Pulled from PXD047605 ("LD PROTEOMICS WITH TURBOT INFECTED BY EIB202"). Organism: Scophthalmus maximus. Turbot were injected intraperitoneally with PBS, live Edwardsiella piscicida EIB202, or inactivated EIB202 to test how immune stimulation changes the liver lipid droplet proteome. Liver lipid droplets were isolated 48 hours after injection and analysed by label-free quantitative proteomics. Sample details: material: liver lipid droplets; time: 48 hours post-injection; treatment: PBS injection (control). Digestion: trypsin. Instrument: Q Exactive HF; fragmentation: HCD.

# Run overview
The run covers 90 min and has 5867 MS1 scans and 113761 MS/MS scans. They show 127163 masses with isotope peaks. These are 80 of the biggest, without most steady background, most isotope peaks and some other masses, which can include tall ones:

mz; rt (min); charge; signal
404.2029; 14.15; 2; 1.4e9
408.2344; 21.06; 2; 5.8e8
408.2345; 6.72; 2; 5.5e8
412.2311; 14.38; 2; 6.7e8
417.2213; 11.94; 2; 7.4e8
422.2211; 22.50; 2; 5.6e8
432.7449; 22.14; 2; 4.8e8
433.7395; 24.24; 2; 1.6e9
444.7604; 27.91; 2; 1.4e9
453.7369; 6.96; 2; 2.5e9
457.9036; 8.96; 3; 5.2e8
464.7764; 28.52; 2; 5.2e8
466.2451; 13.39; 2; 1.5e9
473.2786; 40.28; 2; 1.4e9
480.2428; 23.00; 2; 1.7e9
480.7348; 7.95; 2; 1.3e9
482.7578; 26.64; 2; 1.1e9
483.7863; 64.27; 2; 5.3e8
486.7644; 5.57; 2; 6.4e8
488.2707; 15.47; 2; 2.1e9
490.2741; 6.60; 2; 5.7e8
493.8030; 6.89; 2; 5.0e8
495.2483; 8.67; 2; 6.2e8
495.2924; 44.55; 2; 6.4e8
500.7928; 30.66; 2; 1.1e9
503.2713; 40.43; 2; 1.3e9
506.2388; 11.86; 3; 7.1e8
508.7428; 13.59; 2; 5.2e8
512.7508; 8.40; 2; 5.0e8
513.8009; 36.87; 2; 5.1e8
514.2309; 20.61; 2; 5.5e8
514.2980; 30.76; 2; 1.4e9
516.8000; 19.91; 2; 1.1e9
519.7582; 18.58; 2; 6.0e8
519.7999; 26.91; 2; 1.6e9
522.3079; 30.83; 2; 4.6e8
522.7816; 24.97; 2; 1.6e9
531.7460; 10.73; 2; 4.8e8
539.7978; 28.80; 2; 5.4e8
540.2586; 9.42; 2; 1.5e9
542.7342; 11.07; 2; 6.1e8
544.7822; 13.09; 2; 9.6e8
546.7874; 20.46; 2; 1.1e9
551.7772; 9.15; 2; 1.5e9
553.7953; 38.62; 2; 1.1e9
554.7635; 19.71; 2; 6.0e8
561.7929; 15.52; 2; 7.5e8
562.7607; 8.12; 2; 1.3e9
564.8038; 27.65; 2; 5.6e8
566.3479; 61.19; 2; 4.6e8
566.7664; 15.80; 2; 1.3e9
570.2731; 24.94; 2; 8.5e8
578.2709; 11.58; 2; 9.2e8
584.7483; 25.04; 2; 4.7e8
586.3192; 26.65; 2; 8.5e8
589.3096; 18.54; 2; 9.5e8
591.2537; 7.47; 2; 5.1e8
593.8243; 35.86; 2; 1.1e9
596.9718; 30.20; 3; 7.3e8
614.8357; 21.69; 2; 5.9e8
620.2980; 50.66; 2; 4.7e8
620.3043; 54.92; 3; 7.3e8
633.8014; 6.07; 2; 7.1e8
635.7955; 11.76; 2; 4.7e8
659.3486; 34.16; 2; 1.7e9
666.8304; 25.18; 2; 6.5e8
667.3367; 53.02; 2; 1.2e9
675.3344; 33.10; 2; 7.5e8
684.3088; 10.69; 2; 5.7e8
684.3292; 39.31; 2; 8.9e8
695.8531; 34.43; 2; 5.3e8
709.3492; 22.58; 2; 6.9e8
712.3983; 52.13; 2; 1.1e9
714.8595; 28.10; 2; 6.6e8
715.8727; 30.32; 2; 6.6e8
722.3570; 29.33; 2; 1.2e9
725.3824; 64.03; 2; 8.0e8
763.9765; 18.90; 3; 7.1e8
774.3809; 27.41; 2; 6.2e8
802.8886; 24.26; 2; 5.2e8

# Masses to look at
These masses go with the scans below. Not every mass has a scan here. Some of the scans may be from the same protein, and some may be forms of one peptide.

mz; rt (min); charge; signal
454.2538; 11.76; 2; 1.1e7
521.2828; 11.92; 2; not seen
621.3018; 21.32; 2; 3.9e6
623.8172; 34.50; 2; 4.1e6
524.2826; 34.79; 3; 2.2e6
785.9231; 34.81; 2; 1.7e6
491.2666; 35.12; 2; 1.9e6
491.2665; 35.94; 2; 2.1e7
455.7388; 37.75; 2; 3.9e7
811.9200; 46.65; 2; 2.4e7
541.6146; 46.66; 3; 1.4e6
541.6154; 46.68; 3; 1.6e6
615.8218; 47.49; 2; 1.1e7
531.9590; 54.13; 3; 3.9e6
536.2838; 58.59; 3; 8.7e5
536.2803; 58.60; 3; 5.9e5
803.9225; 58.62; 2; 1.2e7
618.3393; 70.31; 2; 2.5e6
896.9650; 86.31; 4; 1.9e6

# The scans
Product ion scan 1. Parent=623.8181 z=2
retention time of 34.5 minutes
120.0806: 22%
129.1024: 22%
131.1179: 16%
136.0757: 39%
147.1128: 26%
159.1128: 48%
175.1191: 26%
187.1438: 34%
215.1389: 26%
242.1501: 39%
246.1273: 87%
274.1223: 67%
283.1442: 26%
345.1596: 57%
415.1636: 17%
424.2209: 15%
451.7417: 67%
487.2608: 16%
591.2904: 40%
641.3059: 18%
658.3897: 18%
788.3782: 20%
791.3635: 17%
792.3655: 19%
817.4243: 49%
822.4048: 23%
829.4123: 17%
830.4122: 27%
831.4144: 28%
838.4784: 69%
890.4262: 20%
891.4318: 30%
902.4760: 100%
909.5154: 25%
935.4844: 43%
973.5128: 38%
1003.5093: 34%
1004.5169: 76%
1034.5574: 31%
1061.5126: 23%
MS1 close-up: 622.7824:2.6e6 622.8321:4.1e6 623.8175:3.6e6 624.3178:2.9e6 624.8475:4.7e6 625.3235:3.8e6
Matched peaks:
ion	m/z
y(1)	175.1191
y(6)	658.3897
y(8)	902.4760
y(8)^2+	451.7417
y(9)	973.5128
y(9)^2+	487.2608
b(2)	274.1223
b(3)	345.1596
y(8)-CH4SO	838.4784
y(9)-CH4SO	909.5154
a(2)	246.1273
Assignment: C[Carbamidomethyl]LAPM[Oxidation]LAEAVR (confidence 0.90)
Protein: Trifunctional enzyme subunit alpha, mitochondrial (hadhab, A0A8D3CAX4)

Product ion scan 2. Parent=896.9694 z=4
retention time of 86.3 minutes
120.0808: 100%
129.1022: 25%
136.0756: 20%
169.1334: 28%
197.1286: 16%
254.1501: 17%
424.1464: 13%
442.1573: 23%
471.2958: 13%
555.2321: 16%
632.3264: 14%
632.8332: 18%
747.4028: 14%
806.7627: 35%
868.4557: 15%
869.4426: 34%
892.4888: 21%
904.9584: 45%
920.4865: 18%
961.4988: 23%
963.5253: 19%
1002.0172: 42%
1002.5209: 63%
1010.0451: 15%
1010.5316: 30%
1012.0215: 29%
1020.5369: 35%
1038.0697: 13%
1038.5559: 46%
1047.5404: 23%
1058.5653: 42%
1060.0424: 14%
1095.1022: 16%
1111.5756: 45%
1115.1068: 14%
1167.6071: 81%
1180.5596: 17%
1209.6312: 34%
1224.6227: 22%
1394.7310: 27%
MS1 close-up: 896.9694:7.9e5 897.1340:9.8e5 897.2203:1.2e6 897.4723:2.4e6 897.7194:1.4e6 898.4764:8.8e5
Matched peaks:
ion	m/z
y(6)	632.3264
y(8)	868.4557
y(10)	1010.5316
y(12)	1224.6227
y(14)	1394.7310
y(15)^2+	747.4028
y(17)^2+	869.4426
y(18)^2+	904.9584
y(19)^2+	961.4988
y(20)^2+	1012.0215
y(21)^2+	1047.5404
y(23)^2+	1111.5756
y(25)^2+	1209.6312
y(25)^3+	806.7627
b(9)	963.5253
b(10)	1020.5369
b(11)	1167.6071
b(12)^2+	632.8332
y(1)-H2O	129.1022
b(10)-H2O	1002.5209
PV-CO internal	169.1334
PV internal	197.1286
PVG internal	254.1501
imm(F)	120.0808
Assignment: KLDGLTTSFGFPVGAATLADEVGIDVAAHVAEDLGK (confidence 0.90)
Protein: Trifunctional enzyme subunit alpha, mitochondrial (hadhab, A0A8D3CAX4)

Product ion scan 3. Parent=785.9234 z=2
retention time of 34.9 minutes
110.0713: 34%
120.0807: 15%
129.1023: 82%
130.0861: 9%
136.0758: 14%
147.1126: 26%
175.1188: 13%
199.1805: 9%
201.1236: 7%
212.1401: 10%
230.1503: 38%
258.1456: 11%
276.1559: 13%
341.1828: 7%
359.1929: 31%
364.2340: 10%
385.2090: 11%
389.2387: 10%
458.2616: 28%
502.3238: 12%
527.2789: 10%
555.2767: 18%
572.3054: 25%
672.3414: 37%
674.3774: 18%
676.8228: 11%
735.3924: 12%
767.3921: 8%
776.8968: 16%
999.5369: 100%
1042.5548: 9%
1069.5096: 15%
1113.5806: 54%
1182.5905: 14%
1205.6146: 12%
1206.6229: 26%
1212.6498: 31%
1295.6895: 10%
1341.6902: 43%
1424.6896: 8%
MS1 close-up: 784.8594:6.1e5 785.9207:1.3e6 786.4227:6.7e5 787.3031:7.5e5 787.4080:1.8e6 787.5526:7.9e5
Matched peaks:
ion	m/z
y(1)	147.1126
y(2)	276.1559
y(3)	389.2387
y(4)	502.3238
y(6)	674.3774
y(9)	999.5369
y(10)	1113.5806
y(11)	1212.6498
y(12)	1341.6902
y(13)^2+	735.3924
b(2)	230.1503
b(3)	359.1929
b(4)	458.2616
b(5)	572.3054
b(10)	1069.5096
b(12)	1295.6895
y(1)-H2O	129.1023
y(1)-NH3	130.0861
y(2)-H2O	258.1456
b(2)-H2O	212.1401
b(3)-H2O	341.1828
b(5)-NH3	555.2767
Assignment: TKEVNPDIGDILEK (confidence 0.99)
Protein: Trifunctional enzyme subunit alpha, mitochondrial (hadhab, A0A8D3CAX4)

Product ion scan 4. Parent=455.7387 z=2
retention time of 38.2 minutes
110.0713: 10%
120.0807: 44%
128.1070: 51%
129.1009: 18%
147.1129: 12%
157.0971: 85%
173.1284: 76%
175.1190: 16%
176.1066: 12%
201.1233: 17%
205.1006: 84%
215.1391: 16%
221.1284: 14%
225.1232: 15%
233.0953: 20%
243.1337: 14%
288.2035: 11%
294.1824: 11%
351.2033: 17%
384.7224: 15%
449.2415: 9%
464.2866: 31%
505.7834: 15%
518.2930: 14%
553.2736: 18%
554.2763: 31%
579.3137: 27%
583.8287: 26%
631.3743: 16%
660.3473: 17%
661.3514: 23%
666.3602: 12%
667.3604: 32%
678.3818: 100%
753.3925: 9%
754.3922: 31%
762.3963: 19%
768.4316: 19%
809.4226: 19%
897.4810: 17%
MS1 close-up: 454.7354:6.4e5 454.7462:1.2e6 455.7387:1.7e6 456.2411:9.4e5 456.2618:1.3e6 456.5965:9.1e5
Matched peaks:
ion	m/z
y(1)	147.1129
y(2)	294.1824
y(3)	351.2033
y(4)	464.2866
y(5)	579.3137
y(6)	678.3818
y(7)	809.4226
b(2)	233.0953
y(1)-H2O	129.1009
y(6)-NH3	661.3514
a(2)	205.1006
imm(F)	120.0807
Assignment: TMVDLGFK (confidence 0.99)
Protein: Trifunctional enzyme subunit alpha, mitochondrial (hadhab, A0A8D3CAX4)
Probably mixed in: TVGVIEHLTEIR (3+, m/z 456.26): y(1) 175.1190, b(2) 201.1233, y(2) 288.2035, y(4) 518.2930, y(5) 631.3743, y(6) 768.4316, y(7) 897.4810

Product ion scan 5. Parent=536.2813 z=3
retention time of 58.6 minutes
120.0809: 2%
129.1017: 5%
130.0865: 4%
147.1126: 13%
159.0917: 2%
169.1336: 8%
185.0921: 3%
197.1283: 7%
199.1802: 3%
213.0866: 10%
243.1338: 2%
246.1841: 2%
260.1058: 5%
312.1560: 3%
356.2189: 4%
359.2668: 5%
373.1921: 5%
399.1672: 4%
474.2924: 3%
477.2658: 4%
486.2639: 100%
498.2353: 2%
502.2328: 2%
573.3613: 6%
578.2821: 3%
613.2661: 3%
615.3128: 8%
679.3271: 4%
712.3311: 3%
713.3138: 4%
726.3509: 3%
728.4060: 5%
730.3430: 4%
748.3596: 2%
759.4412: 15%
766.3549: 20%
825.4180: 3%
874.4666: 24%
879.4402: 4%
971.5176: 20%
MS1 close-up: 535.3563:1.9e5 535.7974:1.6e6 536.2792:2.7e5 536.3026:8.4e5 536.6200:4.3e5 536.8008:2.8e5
Matched peaks:
ion	m/z
y(1)	147.1126
y(5)	578.2821
y(6)	679.3271
y(7)	766.3549
y(8)	879.4402
b(2)	260.1058
b(3)	373.1921
b(5)	615.3128
b(6)	728.4060
y(1)-H2O	129.1017
y(1)-NH3	130.0865
y(3)-H2O^2+	159.0917
y(7)-H2O	748.3596
LLE internal	356.2189
Assignment: MQLLEIISTDQTSK (confidence 0.99)
Protein: Trifunctional enzyme subunit alpha, mitochondrial (hadhab, A0A8D3CAX4)
Probably mixed in: VPDWVDLVK (2+, m/z 535.80): b(2) 197.1283, b(3) 312.1560, y(3) 359.2668, y(4) 474.2924, b(4) 498.2353, y(5) 573.3613, b(6) 712.3311, y(6) 759.4412, b(7) 825.4180, y(7) 874.4666, y(8) 971.5176

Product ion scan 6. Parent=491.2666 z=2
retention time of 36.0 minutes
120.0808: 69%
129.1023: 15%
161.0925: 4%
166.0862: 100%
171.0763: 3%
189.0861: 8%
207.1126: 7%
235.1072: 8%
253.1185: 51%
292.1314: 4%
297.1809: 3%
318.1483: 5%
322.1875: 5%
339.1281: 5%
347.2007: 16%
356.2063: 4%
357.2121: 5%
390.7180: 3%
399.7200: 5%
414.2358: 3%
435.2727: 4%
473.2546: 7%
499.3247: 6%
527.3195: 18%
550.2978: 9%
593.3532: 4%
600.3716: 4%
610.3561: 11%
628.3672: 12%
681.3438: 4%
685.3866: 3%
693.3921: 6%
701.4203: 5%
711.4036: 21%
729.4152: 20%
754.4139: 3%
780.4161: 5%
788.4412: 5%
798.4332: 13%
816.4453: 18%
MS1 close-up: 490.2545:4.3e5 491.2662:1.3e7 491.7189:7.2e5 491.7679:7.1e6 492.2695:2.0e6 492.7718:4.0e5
Matched peaks:
ion	m/z
y(1)	166.0862
y(2)	253.1185
b(3)	357.2121
b(4)	414.2358
b(5)	527.3195
b(6)	628.3672
b(7)	729.4152
b(8)	816.4453
y(2)-H2O	235.1072
b(6)-H2O	610.3561
b(7)-H2O	711.4036
b(7)-H2O^2+	356.2063
b(8)-H2O	798.4332
b(8)-H2O^2+	399.7200
a(5)	499.3247
a(6)	600.3716
a(7)	701.4203
TS-CO internal	161.0925
TS-H2O internal	171.0763
TS internal	189.0861
imm(F)	120.0808
Assignment: KLDGLTTSF (confidence 0.99)
Protein: Trifunctional enzyme subunit alpha, mitochondrial (hadhab, A0A8D3CAX4)

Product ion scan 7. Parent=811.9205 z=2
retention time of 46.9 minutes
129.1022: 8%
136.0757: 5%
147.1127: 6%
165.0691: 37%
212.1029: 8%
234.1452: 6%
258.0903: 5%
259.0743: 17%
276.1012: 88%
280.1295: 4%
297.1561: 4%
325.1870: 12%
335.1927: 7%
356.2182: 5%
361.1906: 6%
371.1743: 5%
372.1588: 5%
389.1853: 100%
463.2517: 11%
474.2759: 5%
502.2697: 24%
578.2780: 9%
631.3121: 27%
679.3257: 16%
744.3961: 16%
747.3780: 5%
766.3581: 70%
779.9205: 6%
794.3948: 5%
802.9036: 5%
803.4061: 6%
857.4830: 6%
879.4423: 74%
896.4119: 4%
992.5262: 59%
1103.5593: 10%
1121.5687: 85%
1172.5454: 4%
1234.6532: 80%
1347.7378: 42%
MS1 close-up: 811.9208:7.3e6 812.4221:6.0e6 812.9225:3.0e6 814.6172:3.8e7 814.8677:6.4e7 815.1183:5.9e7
Relative to scan 5, this peptide measures about 16.00 Da heavier. Recurring here: scan 5's y(1), y(5), y(6), y(7) and y(8). Moved by the same mass: that scan's b(5) to 631.3121, b(6) to 744.3961.
Matched peaks:
ion	m/z
y(1)	147.1127
y(2)	234.1452
y(3)	335.1927
y(4)	463.2517
y(5)	578.2780
y(6)	679.3257
y(7)	766.3581
y(8)	879.4423
y(9)	992.5262
y(10)	1121.5687
y(11)	1234.6532
y(12)	1347.7378
b(2)	276.1012
b(3)	389.1853
b(4)	502.2697
b(5)	631.3121
b(6)	744.3961
b(7)	857.4830
y(1)-H2O	129.1022
y(10)-H2O	1103.5593
b(2)-CH4SO	212.1029
b(2)-H2O	258.0903
b(2)-NH3	259.0743
b(3)-CH4SO	325.1870
b(3)-H2O	371.1743
b(3)-NH3	372.1588
a(3)	361.1906
a(4)	474.2759
precursor-CH4SO^2+	779.9205
precursor-NH3^2+	803.4061
LLE internal	356.2182
Assignment: M[Oxidation]QLLEIISTDQTSK (confidence 0.99)
Protein: Trifunctional enzyme subunit alpha, mitochondrial (hadhab, A0A8D3CAX4)

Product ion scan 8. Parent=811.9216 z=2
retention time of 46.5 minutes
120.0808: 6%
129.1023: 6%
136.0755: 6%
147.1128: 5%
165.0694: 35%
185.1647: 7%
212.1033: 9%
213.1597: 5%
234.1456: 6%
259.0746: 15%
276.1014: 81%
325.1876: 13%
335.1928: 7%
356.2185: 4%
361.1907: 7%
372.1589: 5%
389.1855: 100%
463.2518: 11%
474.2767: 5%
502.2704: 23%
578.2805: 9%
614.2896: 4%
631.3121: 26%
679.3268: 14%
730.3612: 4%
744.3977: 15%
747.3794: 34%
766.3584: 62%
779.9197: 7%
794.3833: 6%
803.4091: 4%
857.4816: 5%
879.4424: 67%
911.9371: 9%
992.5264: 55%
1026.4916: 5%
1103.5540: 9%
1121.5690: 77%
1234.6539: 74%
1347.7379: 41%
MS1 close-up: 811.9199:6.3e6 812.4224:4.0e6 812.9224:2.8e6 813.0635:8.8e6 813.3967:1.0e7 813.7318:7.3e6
The same precursor as scan 7 and at about the same time. The peaks in common include scan 7's y(5), y(6), y(7), y(8), y(9), y(10), y(11) and y(12).
Matched peaks:
ion	m/z
y(1)	147.1128
y(2)	234.1456
y(3)	335.1928
y(4)	463.2518
y(5)	578.2805
y(6)	679.3268
y(7)	766.3584
y(8)	879.4424
y(9)	992.5264
y(10)	1121.5690
y(11)	1234.6539
y(12)	1347.7379
b(2)	276.1014
b(3)	389.1855
b(4)	502.2704
b(5)	631.3121
b(6)	744.3977
b(7)	857.4816
y(1)-H2O	129.1023
y(10)-H2O	1103.5540
b(2)-CH4SO	212.1033
b(2)-NH3	259.0746
b(3)-CH4SO	325.1876
b(3)-NH3	372.1589
b(5)-NH3	614.2896
a(3)	361.1907
a(4)	474.2767
precursor-CH4SO^2+	779.9197
precursor-NH3^2+	803.4091
LLE internal	356.2185
Assignment: M[Oxidation]QLLEIISTDQTSK (confidence 0.99)
Protein: Trifunctional enzyme subunit alpha, mitochondrial (hadhab, A0A8D3CAX4)

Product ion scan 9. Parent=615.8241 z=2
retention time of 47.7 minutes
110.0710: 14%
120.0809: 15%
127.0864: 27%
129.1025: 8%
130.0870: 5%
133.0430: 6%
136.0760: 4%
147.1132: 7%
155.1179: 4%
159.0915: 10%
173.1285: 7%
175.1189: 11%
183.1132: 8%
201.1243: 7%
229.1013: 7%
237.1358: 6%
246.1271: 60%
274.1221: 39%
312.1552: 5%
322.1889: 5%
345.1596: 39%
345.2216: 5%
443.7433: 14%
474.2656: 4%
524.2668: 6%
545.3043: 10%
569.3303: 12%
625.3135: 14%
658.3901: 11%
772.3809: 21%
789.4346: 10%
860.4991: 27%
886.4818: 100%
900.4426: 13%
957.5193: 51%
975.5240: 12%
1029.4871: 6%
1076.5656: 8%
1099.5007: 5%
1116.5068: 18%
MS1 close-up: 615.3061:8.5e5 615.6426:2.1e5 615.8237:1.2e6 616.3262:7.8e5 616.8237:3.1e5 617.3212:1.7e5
Relative to scan 1, the neutral mass is about 15.99 Da lighter. Recurring here: that scan's b(2), b(3), y(1) and y(6). Moved by the same mass, divided by the ion's charge: scan 1's y(8) to 886.4818, y(8)^2+ to 443.7433, y(9) to 957.5193.
Matched peaks:
ion	m/z
y(1)	175.1189
y(3)	345.2216
y(4)	474.2656
y(5)	545.3043
y(6)	658.3901
y(7)	789.4346
y(8)	886.4818
y(8)^2+	443.7433
y(9)	957.5193
b(2)	274.1221
b(3)	345.1596
a(1)	133.0430
a(2)	246.1271
PM internal	229.1013
Assignment: C[Carbamidomethyl]LAPMLAEAVR (confidence 0.90)
Protein: Trifunctional enzyme subunit alpha, mitochondrial (hadhab, A0A8D3CAX4)

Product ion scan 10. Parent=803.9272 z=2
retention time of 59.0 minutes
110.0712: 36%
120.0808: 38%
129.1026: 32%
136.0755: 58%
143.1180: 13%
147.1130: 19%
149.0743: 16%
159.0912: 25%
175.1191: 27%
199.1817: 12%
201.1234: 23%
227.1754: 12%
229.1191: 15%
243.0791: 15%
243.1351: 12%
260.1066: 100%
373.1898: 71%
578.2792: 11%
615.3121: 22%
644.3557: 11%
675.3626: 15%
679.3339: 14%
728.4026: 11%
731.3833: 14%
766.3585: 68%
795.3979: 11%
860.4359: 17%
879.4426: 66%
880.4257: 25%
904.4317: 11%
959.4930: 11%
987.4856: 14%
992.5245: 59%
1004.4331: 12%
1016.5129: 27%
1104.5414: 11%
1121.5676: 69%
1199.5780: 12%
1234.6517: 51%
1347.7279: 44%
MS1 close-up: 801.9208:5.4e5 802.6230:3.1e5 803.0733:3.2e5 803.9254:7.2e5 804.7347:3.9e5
The same neutral mass as scan 5, in a different charge state and at about the same time. Recurring here: scan 5's b(3), b(5), b(6), y(1), y(5), y(6), y(7) and y(8).
Matched peaks:
ion	m/z
y(1)	147.1130
y(5)	578.2792
y(6)	679.3339
y(7)	766.3585
y(8)	879.4426
y(9)	992.5245
y(10)	1121.5676
y(11)	1234.6517
y(12)	1347.7279
b(2)	260.1066
b(3)	373.1898
b(5)	615.3121
b(6)	728.4026
y(1)-H2O	129.1026
y(10)-NH3	1104.5414
b(2)-NH3	243.0791
LL-CO internal	199.1817
IS internal	201.1234
LL internal	227.1754
LE internal	243.1351
Assignment: MQLLEIISTDQTSK (confidence 0.90)
Protein: Trifunctional enzyme subunit alpha, mitochondrial (hadhab, A0A8D3CAX4)

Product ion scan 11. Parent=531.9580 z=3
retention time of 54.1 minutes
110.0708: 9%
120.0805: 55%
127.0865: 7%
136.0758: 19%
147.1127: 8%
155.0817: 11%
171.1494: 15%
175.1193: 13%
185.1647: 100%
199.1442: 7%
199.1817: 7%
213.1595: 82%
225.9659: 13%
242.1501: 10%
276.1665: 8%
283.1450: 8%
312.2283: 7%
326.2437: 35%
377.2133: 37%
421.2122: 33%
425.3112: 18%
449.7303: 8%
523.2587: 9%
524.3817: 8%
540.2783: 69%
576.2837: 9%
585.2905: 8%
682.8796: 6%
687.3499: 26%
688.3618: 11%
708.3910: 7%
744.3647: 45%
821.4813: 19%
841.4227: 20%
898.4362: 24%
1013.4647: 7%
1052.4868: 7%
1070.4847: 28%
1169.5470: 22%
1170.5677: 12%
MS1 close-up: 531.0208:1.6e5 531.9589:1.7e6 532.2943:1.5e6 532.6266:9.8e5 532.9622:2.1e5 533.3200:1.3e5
Matched peaks:
ion	m/z
y(1)	175.1193
y(2)	276.1665
y(3)	377.2133
y(4)	540.2783
y(5)	687.3499
y(6)	744.3647
y(7)	841.4227
y(7)^2+	421.2122
y(8)	898.4362
y(8)^2+	449.7303
y(9)	1013.4647
y(10)	1070.4847
y(11)	1169.5470
y(11)^2+	585.2905
b(2)	213.1595
b(3)	326.2437
b(4)	425.3112
b(5)	524.3817
y(4)-NH3	523.2587
y(10)-H2O	1052.4868
y(11)-H2O^2+	576.2837
a(2)	185.1647
GP-CO internal	127.0865
GP internal	155.0817
VV-CO internal	171.1494
VV internal	199.1442
IVV internal	312.2283
imm(F)	120.0805
imm(Y)	136.0758
Assignment: VIIVVGDGPGFYTTR (confidence 0.99)
Protein: Trifunctional enzyme subunit alpha, mitochondrial (hadhab, A0A8D3CAX4)

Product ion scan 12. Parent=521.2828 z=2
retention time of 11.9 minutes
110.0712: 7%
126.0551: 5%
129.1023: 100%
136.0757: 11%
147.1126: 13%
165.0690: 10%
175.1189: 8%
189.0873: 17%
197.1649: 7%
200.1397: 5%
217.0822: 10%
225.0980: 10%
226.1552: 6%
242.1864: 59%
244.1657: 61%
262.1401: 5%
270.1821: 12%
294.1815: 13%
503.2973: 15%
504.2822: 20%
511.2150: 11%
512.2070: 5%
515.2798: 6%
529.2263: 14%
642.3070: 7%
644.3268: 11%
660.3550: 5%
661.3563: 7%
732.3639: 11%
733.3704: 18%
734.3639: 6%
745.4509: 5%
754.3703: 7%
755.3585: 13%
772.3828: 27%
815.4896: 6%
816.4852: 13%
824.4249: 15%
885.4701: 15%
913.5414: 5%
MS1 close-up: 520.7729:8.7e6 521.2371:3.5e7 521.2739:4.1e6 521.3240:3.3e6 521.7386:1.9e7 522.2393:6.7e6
Matched peaks:
ion	m/z
y(1)	147.1126
y(2)	244.1657
y(5)	515.2798
y(6)	644.3268
y(7)	772.3828
y(8)	885.4701
b(2)	270.1821
y(2)-H2O	226.1552
y(7)-H2O	754.3703
y(7)-NH3	755.3585
a(1)	129.1023
a(2)	242.1864
Assignment: [Carbamidomethyl]-VLQEGVDPK (confidence 0.80)
Protein: Trifunctional enzyme subunit alpha, mitochondrial (hadhab, A0A8D3CAX4), if the peptide is right

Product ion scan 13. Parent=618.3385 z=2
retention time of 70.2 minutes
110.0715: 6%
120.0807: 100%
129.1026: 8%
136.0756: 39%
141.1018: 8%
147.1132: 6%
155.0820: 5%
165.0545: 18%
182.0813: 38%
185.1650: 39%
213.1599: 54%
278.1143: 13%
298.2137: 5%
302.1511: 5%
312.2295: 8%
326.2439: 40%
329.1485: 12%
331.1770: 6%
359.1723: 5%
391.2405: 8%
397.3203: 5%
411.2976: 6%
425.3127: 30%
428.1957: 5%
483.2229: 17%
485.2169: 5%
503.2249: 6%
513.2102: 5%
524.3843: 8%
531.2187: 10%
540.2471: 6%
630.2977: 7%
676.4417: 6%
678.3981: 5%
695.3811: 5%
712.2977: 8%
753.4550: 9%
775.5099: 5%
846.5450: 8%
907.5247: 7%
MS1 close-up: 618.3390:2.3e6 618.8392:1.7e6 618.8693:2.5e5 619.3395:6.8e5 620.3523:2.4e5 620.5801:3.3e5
Relative to scan 11, this peptide measures about 358.19 Da lighter. The peaks in common include scan 11's b(2), b(3), b(4) and b(5). Shifted by that mass: scan 11's y(7) to 483.2229 (y(4) here), y(8) to 540.2471 (y(5) here), y(10) to 712.2977 (y(7) here).
Matched peaks:
ion	m/z
y(1)	182.0813
y(2)	329.1485
y(4)	483.2229
y(5)	540.2471
y(7)	712.2977
b(2)	213.1599
b(3)	326.2439
b(4)	425.3127
b(5)	524.3843
b(8)	753.4550
b(10)	907.5247
a(2)	185.1650
a(4)	397.3203
GP internal	155.0820
PGF internal	302.1511
IVV internal	312.2295
GPGF internal	359.1723
imm(F)	120.0807
imm(Y)	136.0756
Assignment: VIIVVGDGPGFY (confidence 0.99)
Protein: Trifunctional enzyme subunit alpha, mitochondrial (hadhab, A0A8D3CAX4)

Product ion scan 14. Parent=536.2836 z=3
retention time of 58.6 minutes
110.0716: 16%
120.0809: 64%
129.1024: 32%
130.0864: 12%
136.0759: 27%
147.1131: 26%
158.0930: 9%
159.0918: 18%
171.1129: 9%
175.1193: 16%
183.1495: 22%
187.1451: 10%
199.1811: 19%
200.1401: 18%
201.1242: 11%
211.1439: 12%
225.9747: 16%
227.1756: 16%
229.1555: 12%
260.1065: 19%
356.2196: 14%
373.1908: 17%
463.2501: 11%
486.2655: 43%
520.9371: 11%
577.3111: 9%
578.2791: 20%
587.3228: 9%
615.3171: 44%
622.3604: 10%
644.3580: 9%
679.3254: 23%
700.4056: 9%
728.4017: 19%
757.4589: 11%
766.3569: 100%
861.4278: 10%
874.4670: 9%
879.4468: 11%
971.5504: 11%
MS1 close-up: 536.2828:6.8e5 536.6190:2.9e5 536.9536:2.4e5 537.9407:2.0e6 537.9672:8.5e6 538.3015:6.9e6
Same precursor as scan 5 and at about the same time. Shared peaks include that scan's b(3), b(5), b(6), y(1), y(5), y(6), y(7) and y(8).
Matched peaks:
ion	m/z
y(1)	147.1131
y(4)	463.2501
y(5)	578.2791
y(6)	679.3254
y(7)	766.3569
y(8)	879.4468
b(2)	260.1065
b(3)	373.1908
b(5)	615.3171
b(6)	728.4017
y(1)-H2O	129.1024
y(1)-NH3	130.0864
y(8)-H2O	861.4278
a(5)	587.3228
a(6)	700.4056
LL-CO internal	199.1811
IS internal	201.1242
LL internal	227.1756
LLE internal	356.2196
Assignment: MQLLEIISTDQTSK (confidence 0.99)
Protein: Trifunctional enzyme subunit alpha, mitochondrial (hadhab, A0A8D3CAX4)

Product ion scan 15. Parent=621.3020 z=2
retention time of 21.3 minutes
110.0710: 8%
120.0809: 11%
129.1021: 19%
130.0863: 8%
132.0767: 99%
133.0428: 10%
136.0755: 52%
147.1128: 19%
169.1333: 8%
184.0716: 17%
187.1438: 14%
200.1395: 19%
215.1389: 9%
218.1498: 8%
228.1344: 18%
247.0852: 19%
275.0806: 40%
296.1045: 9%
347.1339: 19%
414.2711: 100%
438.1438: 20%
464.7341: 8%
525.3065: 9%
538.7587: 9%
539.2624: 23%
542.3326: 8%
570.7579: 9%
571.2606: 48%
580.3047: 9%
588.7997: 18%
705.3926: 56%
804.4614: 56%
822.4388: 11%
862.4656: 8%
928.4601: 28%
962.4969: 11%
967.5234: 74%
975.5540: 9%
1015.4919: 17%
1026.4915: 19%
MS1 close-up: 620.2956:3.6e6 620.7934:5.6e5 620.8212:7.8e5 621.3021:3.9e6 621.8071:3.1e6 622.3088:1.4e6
Matched peaks:
ion	m/z
y(1)	147.1128
y(4)	414.2711
y(5)	542.3326
y(6)	705.3926
y(7)	804.4614
y(8)	967.5234
b(2)	275.0806
b(3)	438.1438
y(1)-H2O	129.1021
y(1)-NH3	130.0863
y(5)-NH3	525.3065
a(2)	247.0852
imm(C(cam))	133.0428
imm(Y)	136.0755
Assignment: [Carbamidomethyl]-GC[Carbamidomethyl]YVYQPGLK (confidence 0.85)
Protein: Trifunctional enzyme subunit alpha, mitochondrial (hadhab, A0A8D3CAX4)

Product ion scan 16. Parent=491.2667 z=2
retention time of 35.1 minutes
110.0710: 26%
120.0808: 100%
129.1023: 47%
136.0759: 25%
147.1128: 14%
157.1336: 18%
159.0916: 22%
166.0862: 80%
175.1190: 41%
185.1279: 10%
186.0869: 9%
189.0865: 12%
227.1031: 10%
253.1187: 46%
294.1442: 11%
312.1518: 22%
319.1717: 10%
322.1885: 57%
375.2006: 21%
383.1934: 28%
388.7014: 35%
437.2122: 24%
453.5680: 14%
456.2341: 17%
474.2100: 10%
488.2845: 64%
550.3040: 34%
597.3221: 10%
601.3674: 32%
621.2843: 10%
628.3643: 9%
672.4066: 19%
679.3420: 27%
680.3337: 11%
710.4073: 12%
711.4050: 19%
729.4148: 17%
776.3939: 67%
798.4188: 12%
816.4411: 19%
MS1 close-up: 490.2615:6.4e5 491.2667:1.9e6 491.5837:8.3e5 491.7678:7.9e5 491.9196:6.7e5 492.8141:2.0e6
The same precursor as scan 6. Recurring here: scan 6's b(6), b(7), b(8), y(1) and y(2).
Matched peaks:
ion	m/z
y(1)	166.0862
y(2)	253.1187
b(6)	628.3643
b(7)	729.4148
b(8)	816.4411
b(7)-H2O	711.4050
imm(F)	120.0808
Assignment: KLDGLTTSF (confidence 0.65)
Protein: Trifunctional enzyme subunit alpha, mitochondrial (hadhab, A0A8D3CAX4), if the peptide is right

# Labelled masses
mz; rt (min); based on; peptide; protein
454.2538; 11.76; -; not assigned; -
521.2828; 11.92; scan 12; [Carbamidomethyl]-VLQEGVDPK (uncertain); hadhab, if the peptide is right
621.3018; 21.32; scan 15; [Carbamidomethyl]-GC[Carbamidomethyl]YVYQPGLK; hadhab
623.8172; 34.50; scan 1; C[Carbamidomethyl]LAPM[Oxidation]LAEAVR; hadhab
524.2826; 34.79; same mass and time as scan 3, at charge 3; TKEVNPDIGDILEK; hadhab
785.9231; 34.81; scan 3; TKEVNPDIGDILEK; hadhab
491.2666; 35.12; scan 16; KLDGLTTSF (uncertain); hadhab, if the peptide is right
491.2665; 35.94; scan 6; KLDGLTTSF; hadhab
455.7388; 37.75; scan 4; TMVDLGFK; hadhab
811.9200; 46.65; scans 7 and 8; M[Oxidation]QLLEIISTDQTSK; hadhab
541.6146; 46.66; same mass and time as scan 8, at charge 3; M[Oxidation]QLLEIISTDQTSK; hadhab
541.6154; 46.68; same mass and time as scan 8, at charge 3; M[Oxidation]QLLEIISTDQTSK; hadhab
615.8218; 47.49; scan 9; C[Carbamidomethyl]LAPMLAEAVR; hadhab
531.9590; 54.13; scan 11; VIIVVGDGPGFYTTR; hadhab
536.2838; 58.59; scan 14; MQLLEIISTDQTSK; hadhab
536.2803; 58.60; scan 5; MQLLEIISTDQTSK; hadhab
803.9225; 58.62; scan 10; MQLLEIISTDQTSK; hadhab
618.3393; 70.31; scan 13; VIIVVGDGPGFY; hadhab
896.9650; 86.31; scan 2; KLDGLTTSFGFPVGAATLADEVGIDVAAHVAEDLGK; hadhab

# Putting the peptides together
- Scans 1, 2, 3, 4, 5, 6, 7, 8, 9, 10, 11, 13, 14 and 15: 9 peptides of Trifunctional enzyme subunit alpha, mitochondrial (hadhab, A0A8D3CAX4). These scans cover residues 514-527, 543-568, 578-613, 629-636 and 643-666 of its 771 residues. Scans 12 and 16 may belong here too.